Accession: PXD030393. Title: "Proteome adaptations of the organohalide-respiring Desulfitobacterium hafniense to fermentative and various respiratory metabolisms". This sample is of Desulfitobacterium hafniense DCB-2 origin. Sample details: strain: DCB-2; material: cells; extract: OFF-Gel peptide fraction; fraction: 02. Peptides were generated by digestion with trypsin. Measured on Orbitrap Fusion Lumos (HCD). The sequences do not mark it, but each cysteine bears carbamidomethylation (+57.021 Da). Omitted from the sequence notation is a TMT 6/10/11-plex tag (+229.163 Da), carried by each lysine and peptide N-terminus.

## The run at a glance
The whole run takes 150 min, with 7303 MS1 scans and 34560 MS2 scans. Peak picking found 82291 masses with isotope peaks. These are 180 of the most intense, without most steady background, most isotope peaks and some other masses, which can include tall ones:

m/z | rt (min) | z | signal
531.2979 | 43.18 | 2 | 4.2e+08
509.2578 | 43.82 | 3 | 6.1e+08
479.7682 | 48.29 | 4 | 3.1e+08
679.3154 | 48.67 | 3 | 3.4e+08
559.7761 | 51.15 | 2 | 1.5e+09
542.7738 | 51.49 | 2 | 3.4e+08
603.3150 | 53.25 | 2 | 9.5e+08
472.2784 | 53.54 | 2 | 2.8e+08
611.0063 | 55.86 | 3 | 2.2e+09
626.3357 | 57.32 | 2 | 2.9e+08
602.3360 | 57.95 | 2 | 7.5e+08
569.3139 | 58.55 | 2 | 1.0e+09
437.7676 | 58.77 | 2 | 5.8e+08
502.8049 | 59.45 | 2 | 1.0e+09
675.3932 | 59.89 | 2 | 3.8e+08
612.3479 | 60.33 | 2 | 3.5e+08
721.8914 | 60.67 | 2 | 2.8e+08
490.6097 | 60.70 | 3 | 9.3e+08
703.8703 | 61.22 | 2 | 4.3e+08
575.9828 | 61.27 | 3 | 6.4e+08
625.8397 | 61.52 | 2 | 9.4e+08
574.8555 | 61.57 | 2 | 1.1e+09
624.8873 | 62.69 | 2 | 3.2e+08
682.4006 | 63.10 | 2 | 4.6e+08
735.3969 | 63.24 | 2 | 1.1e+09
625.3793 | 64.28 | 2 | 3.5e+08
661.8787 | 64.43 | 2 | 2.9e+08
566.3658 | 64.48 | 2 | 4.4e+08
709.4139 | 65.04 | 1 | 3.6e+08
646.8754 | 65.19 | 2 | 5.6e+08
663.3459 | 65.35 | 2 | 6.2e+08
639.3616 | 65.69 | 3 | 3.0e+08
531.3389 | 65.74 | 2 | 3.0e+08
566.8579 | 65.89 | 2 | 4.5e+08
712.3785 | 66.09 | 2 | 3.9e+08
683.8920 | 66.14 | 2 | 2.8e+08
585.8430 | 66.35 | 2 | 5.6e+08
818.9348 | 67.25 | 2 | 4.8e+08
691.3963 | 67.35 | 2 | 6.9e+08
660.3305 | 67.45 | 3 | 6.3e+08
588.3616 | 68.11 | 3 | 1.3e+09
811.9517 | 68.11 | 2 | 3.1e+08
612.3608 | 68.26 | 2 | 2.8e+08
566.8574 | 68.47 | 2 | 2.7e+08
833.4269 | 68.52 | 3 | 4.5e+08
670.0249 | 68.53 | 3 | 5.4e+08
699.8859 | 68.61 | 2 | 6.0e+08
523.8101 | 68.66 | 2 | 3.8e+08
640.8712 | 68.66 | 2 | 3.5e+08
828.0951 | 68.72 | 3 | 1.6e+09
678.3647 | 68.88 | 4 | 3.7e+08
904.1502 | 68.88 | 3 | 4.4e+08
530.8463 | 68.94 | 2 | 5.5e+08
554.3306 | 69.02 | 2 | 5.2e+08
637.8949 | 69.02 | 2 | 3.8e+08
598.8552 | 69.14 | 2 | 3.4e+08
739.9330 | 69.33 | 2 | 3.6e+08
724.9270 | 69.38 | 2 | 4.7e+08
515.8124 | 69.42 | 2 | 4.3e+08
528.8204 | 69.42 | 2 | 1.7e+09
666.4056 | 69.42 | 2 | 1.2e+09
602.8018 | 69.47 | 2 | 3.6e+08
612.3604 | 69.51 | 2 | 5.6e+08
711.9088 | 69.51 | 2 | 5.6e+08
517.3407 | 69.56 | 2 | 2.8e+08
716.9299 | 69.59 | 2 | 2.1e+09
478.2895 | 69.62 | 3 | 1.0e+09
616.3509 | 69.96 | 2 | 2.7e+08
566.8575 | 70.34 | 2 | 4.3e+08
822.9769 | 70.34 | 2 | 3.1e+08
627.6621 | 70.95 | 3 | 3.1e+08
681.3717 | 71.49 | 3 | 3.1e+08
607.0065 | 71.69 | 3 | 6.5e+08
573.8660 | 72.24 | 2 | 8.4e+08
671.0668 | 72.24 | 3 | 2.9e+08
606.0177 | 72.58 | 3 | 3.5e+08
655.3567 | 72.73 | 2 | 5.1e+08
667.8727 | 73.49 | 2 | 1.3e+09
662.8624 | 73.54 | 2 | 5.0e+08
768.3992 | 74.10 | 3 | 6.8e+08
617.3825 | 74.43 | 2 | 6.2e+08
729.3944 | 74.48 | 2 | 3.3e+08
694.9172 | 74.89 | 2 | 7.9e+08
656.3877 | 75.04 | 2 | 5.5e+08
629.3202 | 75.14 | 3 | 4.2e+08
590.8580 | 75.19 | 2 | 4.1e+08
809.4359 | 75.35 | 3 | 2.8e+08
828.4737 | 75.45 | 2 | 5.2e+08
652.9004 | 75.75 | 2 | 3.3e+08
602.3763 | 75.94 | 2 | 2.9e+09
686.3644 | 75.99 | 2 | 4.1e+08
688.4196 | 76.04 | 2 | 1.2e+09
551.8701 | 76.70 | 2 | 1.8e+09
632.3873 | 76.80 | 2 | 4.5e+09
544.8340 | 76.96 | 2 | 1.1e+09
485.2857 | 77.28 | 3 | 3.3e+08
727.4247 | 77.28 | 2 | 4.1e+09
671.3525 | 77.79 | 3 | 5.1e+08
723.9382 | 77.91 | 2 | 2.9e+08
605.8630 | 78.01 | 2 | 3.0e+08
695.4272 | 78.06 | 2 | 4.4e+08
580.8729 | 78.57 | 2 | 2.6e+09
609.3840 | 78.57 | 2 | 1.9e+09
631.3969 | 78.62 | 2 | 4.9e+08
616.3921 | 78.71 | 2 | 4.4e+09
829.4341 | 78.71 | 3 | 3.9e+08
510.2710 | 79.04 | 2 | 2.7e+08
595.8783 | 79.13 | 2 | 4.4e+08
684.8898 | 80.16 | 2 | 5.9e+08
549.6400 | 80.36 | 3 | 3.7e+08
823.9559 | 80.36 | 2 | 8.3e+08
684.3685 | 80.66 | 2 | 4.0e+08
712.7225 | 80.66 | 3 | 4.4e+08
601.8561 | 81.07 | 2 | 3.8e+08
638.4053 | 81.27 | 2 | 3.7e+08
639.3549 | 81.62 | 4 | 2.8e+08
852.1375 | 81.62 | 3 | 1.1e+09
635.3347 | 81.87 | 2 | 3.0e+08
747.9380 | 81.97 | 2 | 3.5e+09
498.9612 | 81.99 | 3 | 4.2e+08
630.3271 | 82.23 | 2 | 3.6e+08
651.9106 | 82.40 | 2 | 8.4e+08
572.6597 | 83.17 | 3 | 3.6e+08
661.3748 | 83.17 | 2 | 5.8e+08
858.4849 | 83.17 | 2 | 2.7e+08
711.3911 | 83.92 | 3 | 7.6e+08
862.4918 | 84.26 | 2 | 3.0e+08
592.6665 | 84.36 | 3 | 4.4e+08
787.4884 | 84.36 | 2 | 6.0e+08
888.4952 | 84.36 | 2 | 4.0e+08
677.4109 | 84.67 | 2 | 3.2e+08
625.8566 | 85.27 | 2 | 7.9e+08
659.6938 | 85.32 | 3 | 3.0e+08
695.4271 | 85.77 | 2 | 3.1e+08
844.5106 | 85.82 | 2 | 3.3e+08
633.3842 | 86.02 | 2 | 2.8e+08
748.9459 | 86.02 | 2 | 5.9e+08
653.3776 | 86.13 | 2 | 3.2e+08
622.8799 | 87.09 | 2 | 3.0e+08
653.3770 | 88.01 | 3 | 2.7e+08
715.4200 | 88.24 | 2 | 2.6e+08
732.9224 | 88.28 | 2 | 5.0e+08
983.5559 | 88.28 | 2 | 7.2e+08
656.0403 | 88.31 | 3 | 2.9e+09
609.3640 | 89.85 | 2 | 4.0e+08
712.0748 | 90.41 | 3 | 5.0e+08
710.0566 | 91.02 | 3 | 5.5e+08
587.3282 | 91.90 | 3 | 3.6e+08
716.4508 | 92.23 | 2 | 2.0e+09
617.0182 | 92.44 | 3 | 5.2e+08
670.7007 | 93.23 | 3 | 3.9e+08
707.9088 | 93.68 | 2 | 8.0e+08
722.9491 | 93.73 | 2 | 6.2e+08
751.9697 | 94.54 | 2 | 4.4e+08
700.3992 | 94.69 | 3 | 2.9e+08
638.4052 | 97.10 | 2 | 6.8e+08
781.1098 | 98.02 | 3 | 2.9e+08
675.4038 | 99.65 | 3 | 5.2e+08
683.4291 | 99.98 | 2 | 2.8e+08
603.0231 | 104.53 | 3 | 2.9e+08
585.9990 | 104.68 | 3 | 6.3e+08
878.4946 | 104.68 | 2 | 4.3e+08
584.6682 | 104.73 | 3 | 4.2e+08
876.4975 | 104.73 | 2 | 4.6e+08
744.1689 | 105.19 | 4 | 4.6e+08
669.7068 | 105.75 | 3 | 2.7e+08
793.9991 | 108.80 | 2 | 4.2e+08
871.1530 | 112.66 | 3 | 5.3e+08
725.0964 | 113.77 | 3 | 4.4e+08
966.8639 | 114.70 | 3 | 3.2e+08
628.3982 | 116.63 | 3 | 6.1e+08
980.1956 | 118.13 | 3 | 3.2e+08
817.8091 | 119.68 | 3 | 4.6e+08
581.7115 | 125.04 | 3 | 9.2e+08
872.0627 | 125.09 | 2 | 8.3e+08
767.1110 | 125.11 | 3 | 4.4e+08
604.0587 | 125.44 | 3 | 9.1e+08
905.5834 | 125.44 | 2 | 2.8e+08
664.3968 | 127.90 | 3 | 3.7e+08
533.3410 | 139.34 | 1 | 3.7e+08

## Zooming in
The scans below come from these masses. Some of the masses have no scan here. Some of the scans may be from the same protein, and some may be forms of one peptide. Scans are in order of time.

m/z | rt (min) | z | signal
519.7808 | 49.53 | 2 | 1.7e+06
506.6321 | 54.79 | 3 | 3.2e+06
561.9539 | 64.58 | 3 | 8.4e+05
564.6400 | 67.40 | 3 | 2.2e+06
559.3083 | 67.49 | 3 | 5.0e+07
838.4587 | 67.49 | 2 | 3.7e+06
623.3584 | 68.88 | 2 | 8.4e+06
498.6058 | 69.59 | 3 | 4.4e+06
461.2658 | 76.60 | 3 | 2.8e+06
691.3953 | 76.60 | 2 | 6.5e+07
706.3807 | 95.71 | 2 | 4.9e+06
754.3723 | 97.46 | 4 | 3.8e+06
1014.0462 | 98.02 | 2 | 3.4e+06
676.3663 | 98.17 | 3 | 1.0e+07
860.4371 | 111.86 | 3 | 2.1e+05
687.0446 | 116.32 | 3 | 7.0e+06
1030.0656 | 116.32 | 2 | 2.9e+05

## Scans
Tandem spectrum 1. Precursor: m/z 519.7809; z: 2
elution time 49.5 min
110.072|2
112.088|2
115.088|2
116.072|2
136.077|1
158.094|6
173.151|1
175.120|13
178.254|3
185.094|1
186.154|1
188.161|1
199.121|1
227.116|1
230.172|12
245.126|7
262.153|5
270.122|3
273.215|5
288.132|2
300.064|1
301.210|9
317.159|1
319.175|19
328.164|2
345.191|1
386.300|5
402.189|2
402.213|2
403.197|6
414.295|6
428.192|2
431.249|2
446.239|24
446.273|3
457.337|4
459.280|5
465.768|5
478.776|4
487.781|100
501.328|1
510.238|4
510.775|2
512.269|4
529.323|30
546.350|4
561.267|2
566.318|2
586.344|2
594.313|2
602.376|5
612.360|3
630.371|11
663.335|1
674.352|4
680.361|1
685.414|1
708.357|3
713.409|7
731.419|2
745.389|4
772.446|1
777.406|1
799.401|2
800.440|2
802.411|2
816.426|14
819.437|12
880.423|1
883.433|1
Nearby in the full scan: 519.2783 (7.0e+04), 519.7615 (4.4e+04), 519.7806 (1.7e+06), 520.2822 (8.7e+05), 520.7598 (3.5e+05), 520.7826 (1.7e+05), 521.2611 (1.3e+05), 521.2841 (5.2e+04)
Fragment assignments: 175.12 y(1), 262.15 y(2), 510.24 y(4), 301.21 b(1), 414.30 b(2), 529.32 b(3), 630.37 b(4), 777.41 b(5), 158.09 y(1)-NH3, 245.13 y(2)-NH3, 345.19 y(3)-CH4SO, 446.24 y(4)-CH4SO, 561.27 y(5)-CH4SO, 674.35 y(6)-CH4SO, 612.36 b(4)-H2O, 713.41 b(5)-CH4SO, 800.44 b(6)-CH4SO, 273.22 a(1), 386.30 a(2), 501.33 a(3), 602.38 a(4), 487.78 parent-CH4SO(2+), 510.78 parent-H2O(2+), 112.09 imm R-NH3, 230.17 whole tag
Suggested sequence: ALDTM[Oxidation]SR (secure, 99%)
Source protein: Swt1-like HEPN domain-containing protein (Dhaf_0639, B8FV58)

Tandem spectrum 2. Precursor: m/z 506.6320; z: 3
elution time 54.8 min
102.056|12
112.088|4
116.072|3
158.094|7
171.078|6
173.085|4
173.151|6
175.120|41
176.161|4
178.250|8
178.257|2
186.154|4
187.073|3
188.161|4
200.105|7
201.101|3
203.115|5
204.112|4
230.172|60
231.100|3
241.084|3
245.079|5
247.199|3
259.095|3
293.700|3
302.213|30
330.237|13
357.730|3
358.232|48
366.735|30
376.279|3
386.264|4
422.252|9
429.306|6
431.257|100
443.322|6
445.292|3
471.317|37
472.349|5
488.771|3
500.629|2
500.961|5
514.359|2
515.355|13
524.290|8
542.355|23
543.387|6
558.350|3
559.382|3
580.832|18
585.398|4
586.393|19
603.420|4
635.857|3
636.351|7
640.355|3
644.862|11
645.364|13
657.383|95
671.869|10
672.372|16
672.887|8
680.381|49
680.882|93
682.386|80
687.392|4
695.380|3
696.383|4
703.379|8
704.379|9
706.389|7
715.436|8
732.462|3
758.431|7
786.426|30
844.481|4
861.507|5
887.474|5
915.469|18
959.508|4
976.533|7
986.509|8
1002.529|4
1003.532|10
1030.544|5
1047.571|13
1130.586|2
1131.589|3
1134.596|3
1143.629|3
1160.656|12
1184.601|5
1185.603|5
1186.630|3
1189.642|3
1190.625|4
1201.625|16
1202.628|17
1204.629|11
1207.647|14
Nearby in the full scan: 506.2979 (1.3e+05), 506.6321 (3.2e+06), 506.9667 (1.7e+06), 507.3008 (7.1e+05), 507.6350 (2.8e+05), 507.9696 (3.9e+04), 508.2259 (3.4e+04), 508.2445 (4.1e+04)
Fragment assignments: 175.12 y(1), 603.42 y(3), 302.21 y(3)(2+), 732.46 y(4), 366.74 y(4)(2+), 861.51 y(5), 431.26 y(5)(2+), 976.53 y(6), 488.77 y(6)(2+), 1047.57 y(7), 524.29 y(7)(2+), 1160.66 y(8), 580.83 y(8)(2+), 358.23 b(1), 471.32 b(2), 542.36 b(3), 657.38 b(4), 786.43 b(5), 915.47 b(6), 986.51 b(7), 158.09 y(1)-NH3, 515.36 y(2)-NH3, 586.39 y(3)-NH3, 293.70 y(3)-NH3(2+), 715.44 y(4)-NH3, 357.73 y(4)-H2O(2+), 844.48 y(5)-NH3, 422.25 y(5)-H2O(2+), 959.51 y(6)-NH3, 1030.54 y(7)-NH3, 1143.63 y(8)-NH3, 640.36 b(4)-NH3, 330.24 a(1), 443.32 a(2), 514.36 a(3), 758.43 a(5), 887.47 a(6), 500.63 parent-H2O(3+), 500.96 parent-NH3(3+), 187.07 AD internal, 231.10 EE-CO internal, 241.08 EE-H2O internal, 245.08 DE internal, 259.10 EE internal, 429.31 AK internal, 558.35 EAK internal, 687.39 EEAK internal, 102.06 imm E, 112.09 imm R-NH3, 230.17 whole tag
Suggested sequence: QLADEEAKR (secure, 99%)
Source protein: Swt1-like HEPN domain-containing protein (Dhaf_0639, B8FV58)

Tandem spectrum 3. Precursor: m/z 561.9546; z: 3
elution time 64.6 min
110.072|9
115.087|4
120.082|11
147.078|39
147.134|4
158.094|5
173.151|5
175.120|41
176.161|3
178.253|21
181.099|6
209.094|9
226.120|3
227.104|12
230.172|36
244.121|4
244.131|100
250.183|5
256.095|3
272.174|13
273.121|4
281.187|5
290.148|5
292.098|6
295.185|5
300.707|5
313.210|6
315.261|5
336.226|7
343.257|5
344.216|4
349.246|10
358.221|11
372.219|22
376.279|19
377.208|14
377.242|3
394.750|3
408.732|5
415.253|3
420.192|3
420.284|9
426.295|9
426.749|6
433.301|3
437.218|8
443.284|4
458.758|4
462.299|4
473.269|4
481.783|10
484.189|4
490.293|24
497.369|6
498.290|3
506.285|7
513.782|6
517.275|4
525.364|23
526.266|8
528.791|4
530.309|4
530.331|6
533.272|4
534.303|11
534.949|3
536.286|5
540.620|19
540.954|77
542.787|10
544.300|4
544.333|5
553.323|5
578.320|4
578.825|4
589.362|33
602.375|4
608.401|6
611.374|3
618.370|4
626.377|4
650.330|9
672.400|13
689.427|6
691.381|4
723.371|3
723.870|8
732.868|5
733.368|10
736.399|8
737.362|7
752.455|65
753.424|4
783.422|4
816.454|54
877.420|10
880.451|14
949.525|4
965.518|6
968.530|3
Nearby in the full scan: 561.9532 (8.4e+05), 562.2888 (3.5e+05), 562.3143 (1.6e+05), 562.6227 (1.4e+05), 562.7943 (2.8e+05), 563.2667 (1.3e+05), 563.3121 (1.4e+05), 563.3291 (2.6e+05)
Fragment assignments: 175.12 y(1), 290.15 y(2), 437.22 y(3), 536.29 y(4), 650.33 y(5), 737.36 y(6), 343.26 b(1), 250.18 b(2)(2+), 372.22 b(4)(2+), 158.09 y(1)-NH3, 273.12 y(2)-NH3, 420.19 y(3)-NH3, 877.42 y(8)-CH4SO, 611.37 b(3)-NH3, 783.42 b(5)-NH3, 315.26 a(1), 540.62 parent-CH4SO(3+), 120.08 imm F, 230.17 whole tag
Suggested sequence: IREDGM[Oxidation]SNVFDR (probable, 90%)
Source protein: Carbon monoxide dehydrogenase (Dhaf_1166, B8G110)

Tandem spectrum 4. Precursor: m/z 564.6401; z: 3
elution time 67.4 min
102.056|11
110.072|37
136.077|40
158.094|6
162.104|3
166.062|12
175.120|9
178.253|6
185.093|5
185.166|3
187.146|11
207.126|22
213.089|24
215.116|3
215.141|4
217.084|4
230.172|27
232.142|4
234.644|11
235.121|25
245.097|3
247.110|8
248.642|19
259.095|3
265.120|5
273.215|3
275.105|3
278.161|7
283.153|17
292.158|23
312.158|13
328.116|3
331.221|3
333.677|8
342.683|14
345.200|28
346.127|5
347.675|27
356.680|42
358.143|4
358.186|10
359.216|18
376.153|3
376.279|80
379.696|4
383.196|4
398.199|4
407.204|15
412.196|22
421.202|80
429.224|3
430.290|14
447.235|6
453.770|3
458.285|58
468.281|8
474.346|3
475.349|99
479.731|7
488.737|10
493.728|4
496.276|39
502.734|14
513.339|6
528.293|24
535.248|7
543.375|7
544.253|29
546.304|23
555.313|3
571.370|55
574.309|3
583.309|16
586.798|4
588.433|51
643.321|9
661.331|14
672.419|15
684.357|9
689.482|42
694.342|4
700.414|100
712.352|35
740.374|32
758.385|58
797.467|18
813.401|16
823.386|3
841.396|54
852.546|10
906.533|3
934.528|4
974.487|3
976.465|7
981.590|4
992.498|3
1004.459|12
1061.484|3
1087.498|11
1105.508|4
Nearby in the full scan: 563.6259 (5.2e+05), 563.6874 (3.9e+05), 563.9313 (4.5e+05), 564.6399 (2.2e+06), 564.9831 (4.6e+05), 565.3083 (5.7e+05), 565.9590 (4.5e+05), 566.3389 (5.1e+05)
Fragment assignments: no assignments
Suggested sequence: no peptide assigned

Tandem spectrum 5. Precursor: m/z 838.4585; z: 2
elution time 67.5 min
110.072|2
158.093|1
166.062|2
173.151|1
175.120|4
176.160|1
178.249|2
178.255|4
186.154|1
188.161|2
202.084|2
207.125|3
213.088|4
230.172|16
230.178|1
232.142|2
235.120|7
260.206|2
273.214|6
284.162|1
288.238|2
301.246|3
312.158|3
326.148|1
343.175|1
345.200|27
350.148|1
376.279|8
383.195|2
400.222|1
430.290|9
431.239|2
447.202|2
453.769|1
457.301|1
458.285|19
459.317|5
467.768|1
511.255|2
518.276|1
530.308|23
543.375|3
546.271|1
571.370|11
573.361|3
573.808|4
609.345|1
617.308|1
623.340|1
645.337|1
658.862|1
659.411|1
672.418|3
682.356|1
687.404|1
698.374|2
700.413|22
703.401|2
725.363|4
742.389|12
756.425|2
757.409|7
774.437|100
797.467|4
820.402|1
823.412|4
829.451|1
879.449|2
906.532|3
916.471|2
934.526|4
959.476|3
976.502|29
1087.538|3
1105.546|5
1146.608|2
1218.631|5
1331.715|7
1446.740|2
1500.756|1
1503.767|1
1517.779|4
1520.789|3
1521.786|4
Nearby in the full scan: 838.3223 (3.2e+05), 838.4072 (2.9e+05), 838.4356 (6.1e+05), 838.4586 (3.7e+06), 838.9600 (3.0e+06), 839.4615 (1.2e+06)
Fragment assignments: 175.12 y(1), 232.14 y(2), 431.24 y(4), 530.31 y(5), 645.34 y(6), 742.39 y(7), 879.45 y(8), 976.50 y(9), 1105.55 y(10), 1218.63 y(11), 1331.72 y(12), 345.20 b(1), 458.29 b(2), 571.37 b(3), 700.41 b(4), 797.47 b(5), 934.53 b(6), 467.77 b(6)(2+), 1146.61 b(8), 573.81 b(8)(2+), 623.34 b(9)(2+), 658.86 b(10)(2+), 158.09 y(1)-NH3, 343.18 y(3)-NH3, 725.36 y(7)-NH3, 959.48 y(9)-NH3, 1087.54 y(10)-H2O, 430.29 a(2), 543.38 a(3), 672.42 a(4), 906.53 a(6), 829.45 parent-H2O(2+), 207.13 PH-CO internal, 213.09 PD internal, 235.12 PH internal, 312.16 PDV internal, 350.15 HPD internal, 383.20 PDVA internal, 447.20 PHPD internal, 511.26 PDVAQ internal, 546.27 PHPDV internal, 617.31 PHPDVA internal, 110.07 imm H, 230.17 whole tag
Suggested sequence: DIIEPHPDVAQGR (secure, 99%)
Source protein: Swt1-like HEPN domain-containing protein (Dhaf_0639, B8FV58)

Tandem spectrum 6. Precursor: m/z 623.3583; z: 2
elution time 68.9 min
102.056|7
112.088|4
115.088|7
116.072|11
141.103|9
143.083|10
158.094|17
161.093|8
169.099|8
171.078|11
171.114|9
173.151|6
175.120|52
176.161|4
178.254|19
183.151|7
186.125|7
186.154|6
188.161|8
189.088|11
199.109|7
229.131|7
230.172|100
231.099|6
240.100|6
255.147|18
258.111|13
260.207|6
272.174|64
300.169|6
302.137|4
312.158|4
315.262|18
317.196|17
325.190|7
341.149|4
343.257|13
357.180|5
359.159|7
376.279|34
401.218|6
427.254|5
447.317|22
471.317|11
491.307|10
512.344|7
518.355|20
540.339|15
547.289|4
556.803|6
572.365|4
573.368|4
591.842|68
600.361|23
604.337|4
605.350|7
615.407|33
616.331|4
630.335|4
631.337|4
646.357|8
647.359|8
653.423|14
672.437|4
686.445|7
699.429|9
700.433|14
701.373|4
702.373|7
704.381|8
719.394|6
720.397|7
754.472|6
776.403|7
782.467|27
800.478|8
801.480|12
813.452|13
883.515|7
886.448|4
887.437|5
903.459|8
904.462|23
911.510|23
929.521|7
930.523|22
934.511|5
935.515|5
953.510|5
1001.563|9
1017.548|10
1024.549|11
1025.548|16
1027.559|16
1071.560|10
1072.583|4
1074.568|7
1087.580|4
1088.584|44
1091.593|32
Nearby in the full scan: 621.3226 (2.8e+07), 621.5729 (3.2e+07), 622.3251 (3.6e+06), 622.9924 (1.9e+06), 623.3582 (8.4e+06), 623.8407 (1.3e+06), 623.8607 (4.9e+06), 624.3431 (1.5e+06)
Fragment assignments: 175.12 y(1), 317.20 y(3), 547.29 y(5), 646.36 y(6), 903.46 y(8), 343.26 b(1), 471.32 b(2), 600.36 b(3), 699.43 b(4), 800.48 b(5), 929.52 b(6), 158.09 y(1)-NH3, 229.13 y(2)-NH3, 300.17 y(3)-NH3, 782.47 b(5)-H2O, 911.51 b(6)-H2O, 315.26 a(1), 572.37 a(3), 302.14 TEA internal, 357.18 QEV internal, 102.06 imm E, 112.09 imm R-NH3, 230.17 whole tag
Suggested sequence: IQEVTEAAR (secure, 99%)
Source protein: Swt1-like HEPN domain-containing protein (Dhaf_0639, B8FV58)

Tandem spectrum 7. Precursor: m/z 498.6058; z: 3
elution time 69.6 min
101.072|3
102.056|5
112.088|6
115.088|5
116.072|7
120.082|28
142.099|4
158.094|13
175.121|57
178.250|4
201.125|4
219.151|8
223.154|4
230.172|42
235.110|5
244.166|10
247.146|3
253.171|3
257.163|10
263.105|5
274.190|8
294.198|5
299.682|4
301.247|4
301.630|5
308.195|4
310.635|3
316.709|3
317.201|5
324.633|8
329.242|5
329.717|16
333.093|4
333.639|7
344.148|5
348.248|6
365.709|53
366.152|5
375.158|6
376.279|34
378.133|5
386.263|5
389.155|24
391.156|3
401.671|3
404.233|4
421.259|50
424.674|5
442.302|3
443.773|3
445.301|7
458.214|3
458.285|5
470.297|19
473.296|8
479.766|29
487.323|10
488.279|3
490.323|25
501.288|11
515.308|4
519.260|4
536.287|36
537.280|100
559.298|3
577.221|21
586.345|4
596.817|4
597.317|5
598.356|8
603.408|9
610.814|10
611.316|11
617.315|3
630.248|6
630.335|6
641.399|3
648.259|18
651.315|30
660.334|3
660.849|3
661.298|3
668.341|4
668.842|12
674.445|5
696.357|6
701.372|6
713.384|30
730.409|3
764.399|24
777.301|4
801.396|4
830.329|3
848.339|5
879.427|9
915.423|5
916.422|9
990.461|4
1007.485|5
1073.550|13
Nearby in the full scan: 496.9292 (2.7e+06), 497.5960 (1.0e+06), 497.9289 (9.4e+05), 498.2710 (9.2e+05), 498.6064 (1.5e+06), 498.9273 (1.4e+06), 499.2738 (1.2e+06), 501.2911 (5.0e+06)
Fragment assignments: 175.12 y(1), 274.19 y(2), 421.26 y(3), 536.29 y(4), 651.32 y(5), 764.40 y(6), 879.43 y(7), 1007.49 y(8), 487.32 b(2), 244.17 b(2)(2+), 308.20 b(3)(2+), 730.41 b(4), 365.71 b(4)(2+), 479.77 b(6)(2+), 1073.55 b(7), 537.28 b(7)(2+), 610.81 b(8)(2+), 158.09 y(1)-NH3, 257.16 y(2)-NH3, 404.23 y(3)-NH3, 519.26 y(4)-NH3, 990.46 y(8)-NH3, 470.30 b(2)-NH3, 598.36 b(3)-NH3, 299.68 b(3)-NH3(2+), 713.38 b(4)-NH3, 219.15 FV-CO internal, 235.11 DF-CO internal, 247.15 FV internal, 263.11 DF internal, 344.15 DLD internal, 378.13 DDF internal, 101.07 imm Q, 112.09 imm R-NH3, 120.08 imm F, 230.17 whole tag, 611.32 b(8)(2+) iso1
Suggested sequence: TRQDLDDFVR (secure, 99%)
Source protein: DUF917 domain-containing protein (Dhaf_2201, B8FSM4)

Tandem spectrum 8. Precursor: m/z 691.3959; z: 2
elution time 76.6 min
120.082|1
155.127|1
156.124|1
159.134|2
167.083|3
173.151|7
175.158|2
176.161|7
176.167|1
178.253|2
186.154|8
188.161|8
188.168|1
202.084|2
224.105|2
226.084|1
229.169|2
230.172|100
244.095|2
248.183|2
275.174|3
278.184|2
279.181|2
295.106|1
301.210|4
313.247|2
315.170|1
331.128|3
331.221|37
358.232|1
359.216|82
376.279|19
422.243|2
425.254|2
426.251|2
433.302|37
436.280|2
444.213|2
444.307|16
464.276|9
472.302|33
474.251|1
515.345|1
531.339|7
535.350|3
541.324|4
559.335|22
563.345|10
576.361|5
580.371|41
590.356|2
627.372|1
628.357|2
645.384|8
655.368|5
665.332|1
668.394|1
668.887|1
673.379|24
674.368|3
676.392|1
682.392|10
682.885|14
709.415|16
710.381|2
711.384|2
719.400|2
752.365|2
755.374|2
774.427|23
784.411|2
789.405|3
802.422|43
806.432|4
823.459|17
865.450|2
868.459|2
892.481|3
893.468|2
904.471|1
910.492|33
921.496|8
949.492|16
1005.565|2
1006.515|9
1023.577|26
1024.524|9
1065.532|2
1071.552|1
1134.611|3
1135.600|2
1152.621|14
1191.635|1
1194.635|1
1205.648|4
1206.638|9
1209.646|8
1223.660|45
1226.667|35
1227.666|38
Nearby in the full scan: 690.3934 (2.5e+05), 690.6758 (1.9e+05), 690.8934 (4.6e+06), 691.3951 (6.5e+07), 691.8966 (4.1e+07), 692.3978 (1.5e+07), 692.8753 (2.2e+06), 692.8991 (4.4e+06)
Fragment assignments: 376.28 y(1), 433.30 y(2), 580.37 y(3), 709.42 y(4), 823.46 y(5), 910.49 y(6), 1023.58 y(7), 359.22 b(1), 472.30 b(2), 559.34 b(3), 673.38 b(4), 802.42 b(5), 949.49 b(6), 1006.52 b(7), 563.35 y(3)-NH3, 806.43 y(5)-NH3, 892.48 y(6)-H2O, 893.47 y(6)-NH3, 1005.57 y(7)-H2O, 541.32 b(3)-H2O, 655.37 b(4)-H2O, 784.41 b(5)-H2O, 331.22 a(1), 444.31 a(2), 531.34 a(3), 645.38 a(4), 774.43 a(5), 921.50 a(6), 682.39 parent-H2O(2+), 682.89 parent-NH3(2+), 202.08 SN internal, 226.08 NE-H2O internal, 244.10 NE internal, 315.17 LSN internal, 331.13 SNE internal, 444.21 LSNE internal, 120.08 imm F, 230.17 whole tag
Suggested sequence: ELSNEFGK (secure, 99%)
Source protein: Swt1-like HEPN domain-containing protein (Dhaf_0639, B8FV58)

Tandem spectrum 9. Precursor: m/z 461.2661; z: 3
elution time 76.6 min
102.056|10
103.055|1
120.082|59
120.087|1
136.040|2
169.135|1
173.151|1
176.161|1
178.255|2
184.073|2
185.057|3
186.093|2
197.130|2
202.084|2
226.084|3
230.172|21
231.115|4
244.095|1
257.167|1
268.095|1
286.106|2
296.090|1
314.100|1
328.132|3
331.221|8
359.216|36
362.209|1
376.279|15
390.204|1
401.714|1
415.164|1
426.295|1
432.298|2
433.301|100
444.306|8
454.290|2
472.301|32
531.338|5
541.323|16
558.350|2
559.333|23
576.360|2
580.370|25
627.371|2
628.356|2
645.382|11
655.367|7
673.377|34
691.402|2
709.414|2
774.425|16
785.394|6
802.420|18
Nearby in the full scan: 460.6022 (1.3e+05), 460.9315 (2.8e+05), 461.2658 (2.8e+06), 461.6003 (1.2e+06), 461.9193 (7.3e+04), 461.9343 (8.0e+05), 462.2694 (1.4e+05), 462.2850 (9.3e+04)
Same neutral mass as scan 8, in a different charge state and at about the same time. Recurring here: that scan's b(2), b(3), b(4), b(5), y(1), y(2), y(3) and y(4).
Fragment assignments: 376.28 y(1), 433.30 y(2), 580.37 y(3), 709.41 y(4), 359.22 b(1), 472.30 b(2), 559.33 b(3), 673.38 b(4), 802.42 b(5), 691.40 y(4)-H2O, 454.29 b(2)-H2O, 541.32 b(3)-H2O, 655.37 b(4)-H2O, 785.39 b(5)-NH3, 331.22 a(1), 444.31 a(2), 531.34 a(3), 645.38 a(4), 774.43 a(5), 184.07 SN-H2O internal, 202.08 SN internal, 226.08 NE-H2O internal, 244.10 NE internal, 102.06 imm E, 120.08 imm F, 230.17 whole tag
Suggested sequence: ELSNEFGK (secure, 99%)
Source protein: Swt1-like HEPN domain-containing protein (Dhaf_0639, B8FV58)

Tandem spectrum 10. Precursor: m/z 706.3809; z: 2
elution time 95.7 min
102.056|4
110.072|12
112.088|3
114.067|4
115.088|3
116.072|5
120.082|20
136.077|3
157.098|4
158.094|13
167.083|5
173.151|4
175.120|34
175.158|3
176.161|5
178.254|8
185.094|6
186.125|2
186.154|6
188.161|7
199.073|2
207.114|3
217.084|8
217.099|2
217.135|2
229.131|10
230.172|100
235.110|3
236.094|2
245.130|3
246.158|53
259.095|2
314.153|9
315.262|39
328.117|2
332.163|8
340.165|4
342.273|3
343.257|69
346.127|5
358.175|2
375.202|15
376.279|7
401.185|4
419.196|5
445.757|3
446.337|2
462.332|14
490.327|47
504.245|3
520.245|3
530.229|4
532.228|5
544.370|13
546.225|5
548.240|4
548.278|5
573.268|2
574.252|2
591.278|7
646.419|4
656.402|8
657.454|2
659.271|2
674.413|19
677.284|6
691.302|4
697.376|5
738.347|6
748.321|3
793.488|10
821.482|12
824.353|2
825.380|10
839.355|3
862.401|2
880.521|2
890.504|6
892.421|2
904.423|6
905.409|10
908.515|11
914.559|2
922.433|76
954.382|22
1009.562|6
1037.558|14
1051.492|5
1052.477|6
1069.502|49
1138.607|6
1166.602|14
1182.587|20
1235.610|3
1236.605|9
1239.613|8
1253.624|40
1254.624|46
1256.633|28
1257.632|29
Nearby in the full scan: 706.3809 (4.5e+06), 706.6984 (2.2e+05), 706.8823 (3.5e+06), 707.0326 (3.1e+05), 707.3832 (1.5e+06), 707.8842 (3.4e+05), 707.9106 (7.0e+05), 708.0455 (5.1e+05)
Fragment assignments: 175.12 y(1), 246.16 y(2), 375.20 y(3), 504.25 y(4), 591.28 y(5), 738.35 y(6), 825.38 y(7), 922.43 y(8), 1069.50 y(9), 343.26 b(1), 490.33 b(2), 674.41 b(4), 821.48 b(5), 908.52 b(6), 1037.56 b(7), 1166.60 b(8), 158.09 y(1)-NH3, 229.13 y(2)-NH3, 358.18 y(3)-NH3, 573.27 y(5)-H2O, 574.25 y(5)-NH3, 904.42 y(8)-H2O, 905.41 y(8)-NH3, 1051.49 y(9)-H2O, 1052.48 y(9)-NH3, 656.40 b(4)-H2O, 890.50 b(6)-H2O, 315.26 a(1), 462.33 a(2), 646.42 a(4), 793.49 a(5), 880.52 a(6), 1009.56 a(7), 1138.61 a(8), 697.38 parent-H2O(2+), 157.10 PS-CO internal, 167.08 PS-H2O internal, 185.09 PS internal, 199.07 SE-H2O internal, 207.11 SF-CO internal, 217.08 SE internal, 217.10 SF-H2O internal, 217.14 FP-CO internal, 235.11 SF internal, 245.13 FP internal, 259.10 EE internal, 314.15 FPS-H2O internal, 328.12 SEE-H2O internal, 332.16 FPS internal, 346.13 SEE internal, 419.20 PSFS internal, 548.24 PSFSE internal, 677.28 PSFSEE internal, 102.06 imm E, 112.09 imm R-NH3, 120.08 imm F, 230.17 whole tag
Suggested sequence: LFPSFSEEAR (secure, 99%)
Source protein: HAD-superfamily hydrolase, subfamily IA, variant 1 (Dhaf_1082, B8FZR8)

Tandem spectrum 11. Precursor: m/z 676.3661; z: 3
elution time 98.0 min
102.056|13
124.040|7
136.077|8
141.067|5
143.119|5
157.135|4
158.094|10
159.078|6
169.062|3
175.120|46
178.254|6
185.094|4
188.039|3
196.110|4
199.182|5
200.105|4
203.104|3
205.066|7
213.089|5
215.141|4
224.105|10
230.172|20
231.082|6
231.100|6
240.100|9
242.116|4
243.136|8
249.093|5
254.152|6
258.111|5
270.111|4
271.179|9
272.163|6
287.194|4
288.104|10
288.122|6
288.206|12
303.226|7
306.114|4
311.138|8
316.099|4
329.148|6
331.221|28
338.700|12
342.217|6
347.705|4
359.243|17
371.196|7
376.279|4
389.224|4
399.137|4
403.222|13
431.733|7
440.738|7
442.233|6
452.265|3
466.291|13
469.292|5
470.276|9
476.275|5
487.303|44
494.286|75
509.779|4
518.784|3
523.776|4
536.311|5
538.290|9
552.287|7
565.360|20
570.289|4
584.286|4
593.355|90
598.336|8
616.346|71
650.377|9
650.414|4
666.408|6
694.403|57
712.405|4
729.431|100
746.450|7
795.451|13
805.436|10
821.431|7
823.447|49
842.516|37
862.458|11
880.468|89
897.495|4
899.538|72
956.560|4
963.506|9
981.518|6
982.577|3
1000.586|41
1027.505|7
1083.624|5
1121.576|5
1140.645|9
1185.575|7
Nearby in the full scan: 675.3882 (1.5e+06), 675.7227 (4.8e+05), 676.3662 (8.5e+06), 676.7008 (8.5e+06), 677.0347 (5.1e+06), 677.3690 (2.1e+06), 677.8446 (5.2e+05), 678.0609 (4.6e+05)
Fragment assignments: 175.12 y(1), 288.21 y(2), 359.24 y(3), 487.30 y(4), 616.35 y(5), 729.43 y(6), 842.52 y(7), 899.54 y(8), 1000.59 y(9), 331.22 b(1), 494.29 b(2), 593.36 b(3), 694.40 b(4), 823.45 b(5), 880.47 b(6), 1027.51 b(7), 1185.58 b(9), 158.09 y(1)-NH3, 271.18 y(2)-NH3, 342.22 y(3)-NH3, 469.29 y(4)-H2O, 470.28 y(4)-NH3, 598.34 y(5)-H2O, 712.41 y(6)-NH3, 982.58 y(9)-H2O, 1083.62 y(10)-CH4SO, 1140.65 y(11)-CH4SO, 476.28 b(2)-H2O, 805.44 b(5)-H2O, 862.46 b(6)-H2O, 963.51 b(7)-CH4SO, 1121.58 b(9)-CH4SO, 303.23 a(1), 466.29 a(2), 565.36 a(3), 666.41 a(4), 795.45 a(5), 141.07 TG-H2O internal, 159.08 TG internal, 200.11 QA internal, 203.10 TE-CO internal, 205.07 GM[Oxidation] internal, 213.09 TE-H2O internal, 215.14 LE-CO internal, 231.08 M[Oxidation]T-H2O internal, 231.10 TE internal, 240.10 EQ-H2O internal, 243.14 LE internal, 249.09 M[Oxidation]T internal, 254.15 TGL-H2O internal, 258.11 EQ internal, 270.11 TEG-H2O internal, 272.16 TGL internal, 288.10 GM[Oxidation]T-H2O internal, 288.12 TEG internal, 306.11 GM[Oxidation]T internal, 311.14 EQA-H2O internal, 329.15 EQA internal, 371.20 LEQ internal, 442.23 LEQA internal, 102.06 imm E, 136.08 imm Y, 230.17 whole tag
Suggested sequence: TYVTEGM[Oxidation]TGLLEQALR (secure, 99%)
Source protein: Swt1-like HEPN domain-containing protein (Dhaf_0639, B8FV58)

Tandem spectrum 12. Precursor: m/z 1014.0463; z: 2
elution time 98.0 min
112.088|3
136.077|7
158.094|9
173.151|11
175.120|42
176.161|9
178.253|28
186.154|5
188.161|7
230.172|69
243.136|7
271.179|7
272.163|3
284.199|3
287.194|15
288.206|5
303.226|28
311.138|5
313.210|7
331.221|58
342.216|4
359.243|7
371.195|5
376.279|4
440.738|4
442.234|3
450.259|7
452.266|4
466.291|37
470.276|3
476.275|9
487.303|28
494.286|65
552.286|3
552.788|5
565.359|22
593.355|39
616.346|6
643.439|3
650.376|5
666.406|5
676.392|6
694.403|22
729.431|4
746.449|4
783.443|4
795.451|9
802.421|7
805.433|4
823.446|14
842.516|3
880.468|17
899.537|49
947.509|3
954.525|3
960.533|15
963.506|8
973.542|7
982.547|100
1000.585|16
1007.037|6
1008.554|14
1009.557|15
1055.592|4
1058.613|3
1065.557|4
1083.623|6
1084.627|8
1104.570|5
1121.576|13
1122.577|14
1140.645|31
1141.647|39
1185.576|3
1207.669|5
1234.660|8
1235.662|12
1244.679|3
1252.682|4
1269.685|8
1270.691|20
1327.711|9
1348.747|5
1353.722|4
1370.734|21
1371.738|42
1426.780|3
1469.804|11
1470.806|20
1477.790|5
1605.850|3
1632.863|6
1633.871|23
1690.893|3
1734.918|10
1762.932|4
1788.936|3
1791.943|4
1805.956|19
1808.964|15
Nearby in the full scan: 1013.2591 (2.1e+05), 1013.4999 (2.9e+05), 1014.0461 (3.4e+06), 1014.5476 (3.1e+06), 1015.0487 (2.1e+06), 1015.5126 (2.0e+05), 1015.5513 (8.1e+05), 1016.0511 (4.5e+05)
The same neutral mass as scan 11, in a different charge state and at about the same time. Recurring here: that scan's y(2), y(3), y(4), y(5), y(6), y(7), y(8) and y(9).
Fragment assignments: 175.12 y(1), 288.21 y(2), 359.24 y(3), 487.30 y(4), 616.35 y(5), 729.43 y(6), 842.52 y(7), 899.54 y(8), 1000.59 y(9), 331.22 b(1), 494.29 b(2), 593.36 b(3), 694.40 b(4), 823.45 b(5), 880.47 b(6), 1185.58 b(9), 158.09 y(1)-NH3, 271.18 y(2)-NH3, 342.22 y(3)-NH3, 470.28 y(4)-NH3, 1083.62 y(10)-CH4SO, 1140.65 y(11)-CH4SO, 1269.69 y(12)-CH4SO, 1370.73 y(13)-CH4SO, 1469.80 y(14)-CH4SO, 1632.86 y(15)-CH4SO, 476.28 b(2)-H2O, 676.39 b(4)-H2O, 805.43 b(5)-H2O, 963.51 b(7)-CH4SO, 1121.58 b(9)-CH4SO, 1234.66 b(10)-CH4SO, 303.23 a(1), 466.29 a(2), 565.36 a(3), 666.41 a(4), 795.45 a(5), 272.16 TGL internal, 284.20 GLL internal, 371.20 LEQ internal, 442.23 LEQA internal, 112.09 imm R-NH3, 136.08 imm Y, 230.17 whole tag, 1084.63 y(10)-CH4SO iso1, 1122.58 b(9)-CH4SO iso1, 1141.65 y(11)-CH4SO iso1, 1235.66 b(10)-CH4SO iso1, 1470.81 y(14)-CH4SO iso1
Suggested sequence: TYVTEGM[Oxidation]TGLLEQALR (secure, 99%)
Source protein: Swt1-like HEPN domain-containing protein (Dhaf_0639, B8FV58)

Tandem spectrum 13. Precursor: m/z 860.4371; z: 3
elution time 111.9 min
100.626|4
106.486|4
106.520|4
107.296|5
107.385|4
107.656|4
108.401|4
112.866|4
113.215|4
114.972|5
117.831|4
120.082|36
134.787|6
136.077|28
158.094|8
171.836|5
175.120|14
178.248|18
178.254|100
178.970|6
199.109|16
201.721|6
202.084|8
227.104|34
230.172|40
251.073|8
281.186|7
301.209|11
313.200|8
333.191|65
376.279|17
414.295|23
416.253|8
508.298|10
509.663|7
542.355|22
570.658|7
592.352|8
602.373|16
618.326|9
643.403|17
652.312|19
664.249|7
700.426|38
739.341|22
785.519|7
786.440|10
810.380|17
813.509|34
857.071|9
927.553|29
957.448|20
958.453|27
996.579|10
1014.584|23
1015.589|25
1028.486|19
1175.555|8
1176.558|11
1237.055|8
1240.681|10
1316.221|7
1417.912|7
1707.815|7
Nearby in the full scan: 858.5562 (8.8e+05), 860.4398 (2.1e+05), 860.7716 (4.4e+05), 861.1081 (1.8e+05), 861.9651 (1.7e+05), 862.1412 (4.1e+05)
Fragment assignments: 175.12 y(1), 333.19 y(3), 652.31 y(6), 739.34 y(7), 810.38 y(8), 957.45 y(9), 1028.49 y(10), 1175.56 y(11), 301.21 b(1), 414.30 b(2), 542.36 b(3), 643.40 b(4), 700.43 b(5), 813.51 b(6), 927.55 b(7), 1014.58 b(8), 1240.68 b(10), 158.09 y(1)-NH3, 996.58 b(8)-H2O, 785.52 a(6), 199.11 PE-CO internal, 202.08 NS internal, 227.10 PE internal, 120.08 imm F, 136.08 imm Y, 230.17 whole tag, 958.45 y(9) iso1, 1015.59 b(8) iso1, 1176.56 y(11) iso1
Suggested sequence: AIQTGLNSPEYFAFASGFDGTR with an M+1 precursor (secure, 99%)
Source protein: Swt1-like HEPN domain-containing protein (Dhaf_0639, B8FV58)

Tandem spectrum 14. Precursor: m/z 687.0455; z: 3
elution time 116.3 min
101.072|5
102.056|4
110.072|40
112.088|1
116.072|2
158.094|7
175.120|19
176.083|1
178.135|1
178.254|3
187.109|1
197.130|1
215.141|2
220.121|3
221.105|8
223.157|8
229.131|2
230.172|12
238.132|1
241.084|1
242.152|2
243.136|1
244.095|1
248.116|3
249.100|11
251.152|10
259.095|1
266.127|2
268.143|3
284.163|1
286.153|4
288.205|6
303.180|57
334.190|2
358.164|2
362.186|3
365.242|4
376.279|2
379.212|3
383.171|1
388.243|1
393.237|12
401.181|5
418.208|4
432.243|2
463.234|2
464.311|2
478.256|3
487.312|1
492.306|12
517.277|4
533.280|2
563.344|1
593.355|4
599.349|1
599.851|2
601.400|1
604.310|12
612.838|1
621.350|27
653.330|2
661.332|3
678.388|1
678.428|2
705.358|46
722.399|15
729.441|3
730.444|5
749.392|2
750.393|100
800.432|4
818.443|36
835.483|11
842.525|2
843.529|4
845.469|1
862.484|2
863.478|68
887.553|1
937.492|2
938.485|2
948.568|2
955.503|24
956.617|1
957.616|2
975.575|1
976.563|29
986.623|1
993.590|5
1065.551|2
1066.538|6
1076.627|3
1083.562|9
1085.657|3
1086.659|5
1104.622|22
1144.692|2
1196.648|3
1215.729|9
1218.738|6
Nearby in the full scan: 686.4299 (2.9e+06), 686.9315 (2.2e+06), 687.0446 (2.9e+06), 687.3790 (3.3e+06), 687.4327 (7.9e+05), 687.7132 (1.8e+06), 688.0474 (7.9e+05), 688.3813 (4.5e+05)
Fragment assignments: 175.12 y(1), 303.18 y(3), 418.21 y(4), 517.28 y(5), 604.31 y(6), 705.36 y(7), 818.44 y(8), 955.50 y(9), 478.26 y(9)(2+), 1083.56 y(10), 1196.65 y(11), 393.24 b(1), 492.31 b(2), 621.35 b(3), 750.39 b(4), 863.48 b(5), 976.56 b(6), 1104.62 b(7), 158.09 y(1)-NH3, 229.13 y(2)-NH3, 286.15 y(3)-NH3, 401.18 y(4)-NH3, 800.43 y(8)-H2O, 937.49 y(9)-H2O, 938.49 y(9)-NH3, 1065.55 y(10)-H2O, 1066.54 y(10)-NH3, 533.28 y(10)-H2O(2+), 845.47 b(5)-H2O, 612.84 b(8)-NH3(2+), 365.24 a(1), 464.31 a(2), 593.36 a(3), 722.40 a(4), 835.48 a(5), 948.57 a(6), 1076.63 a(7), 187.11 SV internal, 197.13 LT-H2O internal, 215.14 LT internal, 223.16 HL-CO internal, 238.13 QH-CO internal, 241.08 EE-H2O internal, 242.15 IQ internal, 243.14 EI internal, 244.10 DGA internal, 251.15 HL internal, 259.10 EE internal, 266.13 QH internal, 358.16 VEE internal, 379.21 IQH internal, 101.07 imm Q, 102.06 imm E, 110.07 imm H, 112.09 imm R-NH3, 230.17 whole tag
Suggested sequence: YVEEIIQHLTSVDGAR (secure, 99%)
Source protein: Swt1-like HEPN domain-containing protein (Dhaf_0639, B8FV58)

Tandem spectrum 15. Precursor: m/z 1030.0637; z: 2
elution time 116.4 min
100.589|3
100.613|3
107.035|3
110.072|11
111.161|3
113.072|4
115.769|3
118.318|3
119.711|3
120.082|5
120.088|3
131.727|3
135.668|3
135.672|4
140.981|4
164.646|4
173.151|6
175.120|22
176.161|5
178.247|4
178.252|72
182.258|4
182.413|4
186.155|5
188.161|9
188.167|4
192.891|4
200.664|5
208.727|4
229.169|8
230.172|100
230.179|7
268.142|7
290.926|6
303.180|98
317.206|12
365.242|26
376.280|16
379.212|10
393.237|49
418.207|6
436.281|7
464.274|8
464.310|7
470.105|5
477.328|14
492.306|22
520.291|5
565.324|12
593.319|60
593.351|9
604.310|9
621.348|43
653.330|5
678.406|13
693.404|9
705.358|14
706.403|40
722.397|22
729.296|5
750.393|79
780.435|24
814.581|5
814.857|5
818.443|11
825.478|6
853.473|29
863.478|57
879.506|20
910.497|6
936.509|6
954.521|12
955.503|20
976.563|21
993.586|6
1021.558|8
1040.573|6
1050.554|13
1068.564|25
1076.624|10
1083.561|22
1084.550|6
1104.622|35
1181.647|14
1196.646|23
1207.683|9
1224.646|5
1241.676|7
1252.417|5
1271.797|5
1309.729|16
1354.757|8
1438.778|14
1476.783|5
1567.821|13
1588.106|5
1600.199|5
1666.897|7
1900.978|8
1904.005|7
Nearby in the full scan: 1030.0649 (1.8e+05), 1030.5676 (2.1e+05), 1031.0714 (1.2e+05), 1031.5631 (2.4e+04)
Same neutral mass as scan 14, at another charge and at about the same time. Shared peaks include scan 14's y(3), y(4), y(6), y(7), y(8), y(9), y(10) and y(11).
Fragment assignments: 175.12 y(1), 303.18 y(3), 418.21 y(4), 604.31 y(6), 705.36 y(7), 818.44 y(8), 955.50 y(9), 1083.56 y(10), 1196.65 y(11), 1309.73 y(12), 1438.78 y(13), 1567.82 y(14), 1666.90 y(15), 393.24 b(1), 492.31 b(2), 621.35 b(3), 750.39 b(4), 863.48 b(5), 976.56 b(6), 1104.62 b(7), 1241.68 b(8), 1354.76 b(9), 1224.65 b(8)-NH3, 365.24 a(1), 464.31 a(2), 593.35 a(3), 722.40 a(4), 1076.62 a(7), 1021.56 parent-NH3(2+), 379.21 IQH internal, 110.07 imm H, 230.17 whole tag
Suggested sequence: YVEEIIQHLTSVDGAR (secure, 99%)
Source protein: Swt1-like HEPN domain-containing protein (Dhaf_0639, B8FV58)
Probable second peptide in the scan: SFEIFTNLVSSETK/2 at m/z 1030.58, with 376.28 y(1), 464.27 b(2), 477.33 y(2), 593.32 b(3), 693.40 y(4), 706.40 b(4), 780.44 y(5), 853.47 b(5), 879.51 y(6), 954.52 b(6), 1068.56 b(7), 1181.65 b(8), 1207.68 y(9)

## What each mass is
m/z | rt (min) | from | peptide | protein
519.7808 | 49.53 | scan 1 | ALDTM[Oxidation]SR | Swt1-like HEPN domain-containing protein (B8FV58)
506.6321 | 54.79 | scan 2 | QLADEEAKR | Swt1-like HEPN domain-containing protein (B8FV58)
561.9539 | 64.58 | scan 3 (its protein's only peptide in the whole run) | IREDGM[Oxidation]SNVFDR | Carbon monoxide dehydrogenase (B8G110) (rests on one peptide)
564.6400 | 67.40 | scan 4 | unknown | -
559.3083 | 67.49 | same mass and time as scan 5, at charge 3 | DIIEPHPDVAQGR | Swt1-like HEPN domain-containing protein (B8FV58)
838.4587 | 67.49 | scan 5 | DIIEPHPDVAQGR | Swt1-like HEPN domain-containing protein (B8FV58)
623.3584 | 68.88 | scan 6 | IQEVTEAAR | Swt1-like HEPN domain-containing protein (B8FV58)
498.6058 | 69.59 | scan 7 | TRQDLDDFVR | DUF917 domain-containing protein (B8FSM4)
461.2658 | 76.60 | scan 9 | ELSNEFGK | Swt1-like HEPN domain-containing protein (B8FV58)
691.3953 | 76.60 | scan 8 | ELSNEFGK | Swt1-like HEPN domain-containing protein (B8FV58)
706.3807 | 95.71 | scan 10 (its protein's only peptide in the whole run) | LFPSFSEEAR | HAD-superfamily hydrolase, subfamily IA, variant 1 (B8FZR8) (rests on one peptide)
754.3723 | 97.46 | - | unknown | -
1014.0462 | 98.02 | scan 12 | TYVTEGM[Oxidation]TGLLEQALR | Swt1-like HEPN domain-containing protein (B8FV58)
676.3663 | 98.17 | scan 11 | TYVTEGM[Oxidation]TGLLEQALR | Swt1-like HEPN domain-containing protein (B8FV58)
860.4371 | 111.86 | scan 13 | AIQTGLNSPEYFAFASGFDGTR with an M+1 precursor | Swt1-like HEPN domain-containing protein (B8FV58)
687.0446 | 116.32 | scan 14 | YVEEIIQHLTSVDGAR | Swt1-like HEPN domain-containing protein (B8FV58)
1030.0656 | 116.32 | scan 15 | YVEEIIQHLTSVDGAR | Swt1-like HEPN domain-containing protein (B8FV58)

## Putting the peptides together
- Scans 1, 2, 5, 6, 8, 9, 11, 12, 13, 14 and 15: 8 peptides of Swt1-like HEPN domain-containing protein (Dhaf_0639, B8FV58). These scans cover residues 26-33, 120-126, 188-200, 232-247, 413-421, 950-971, 999-1007 and 1083-1098 of its 1137 residues.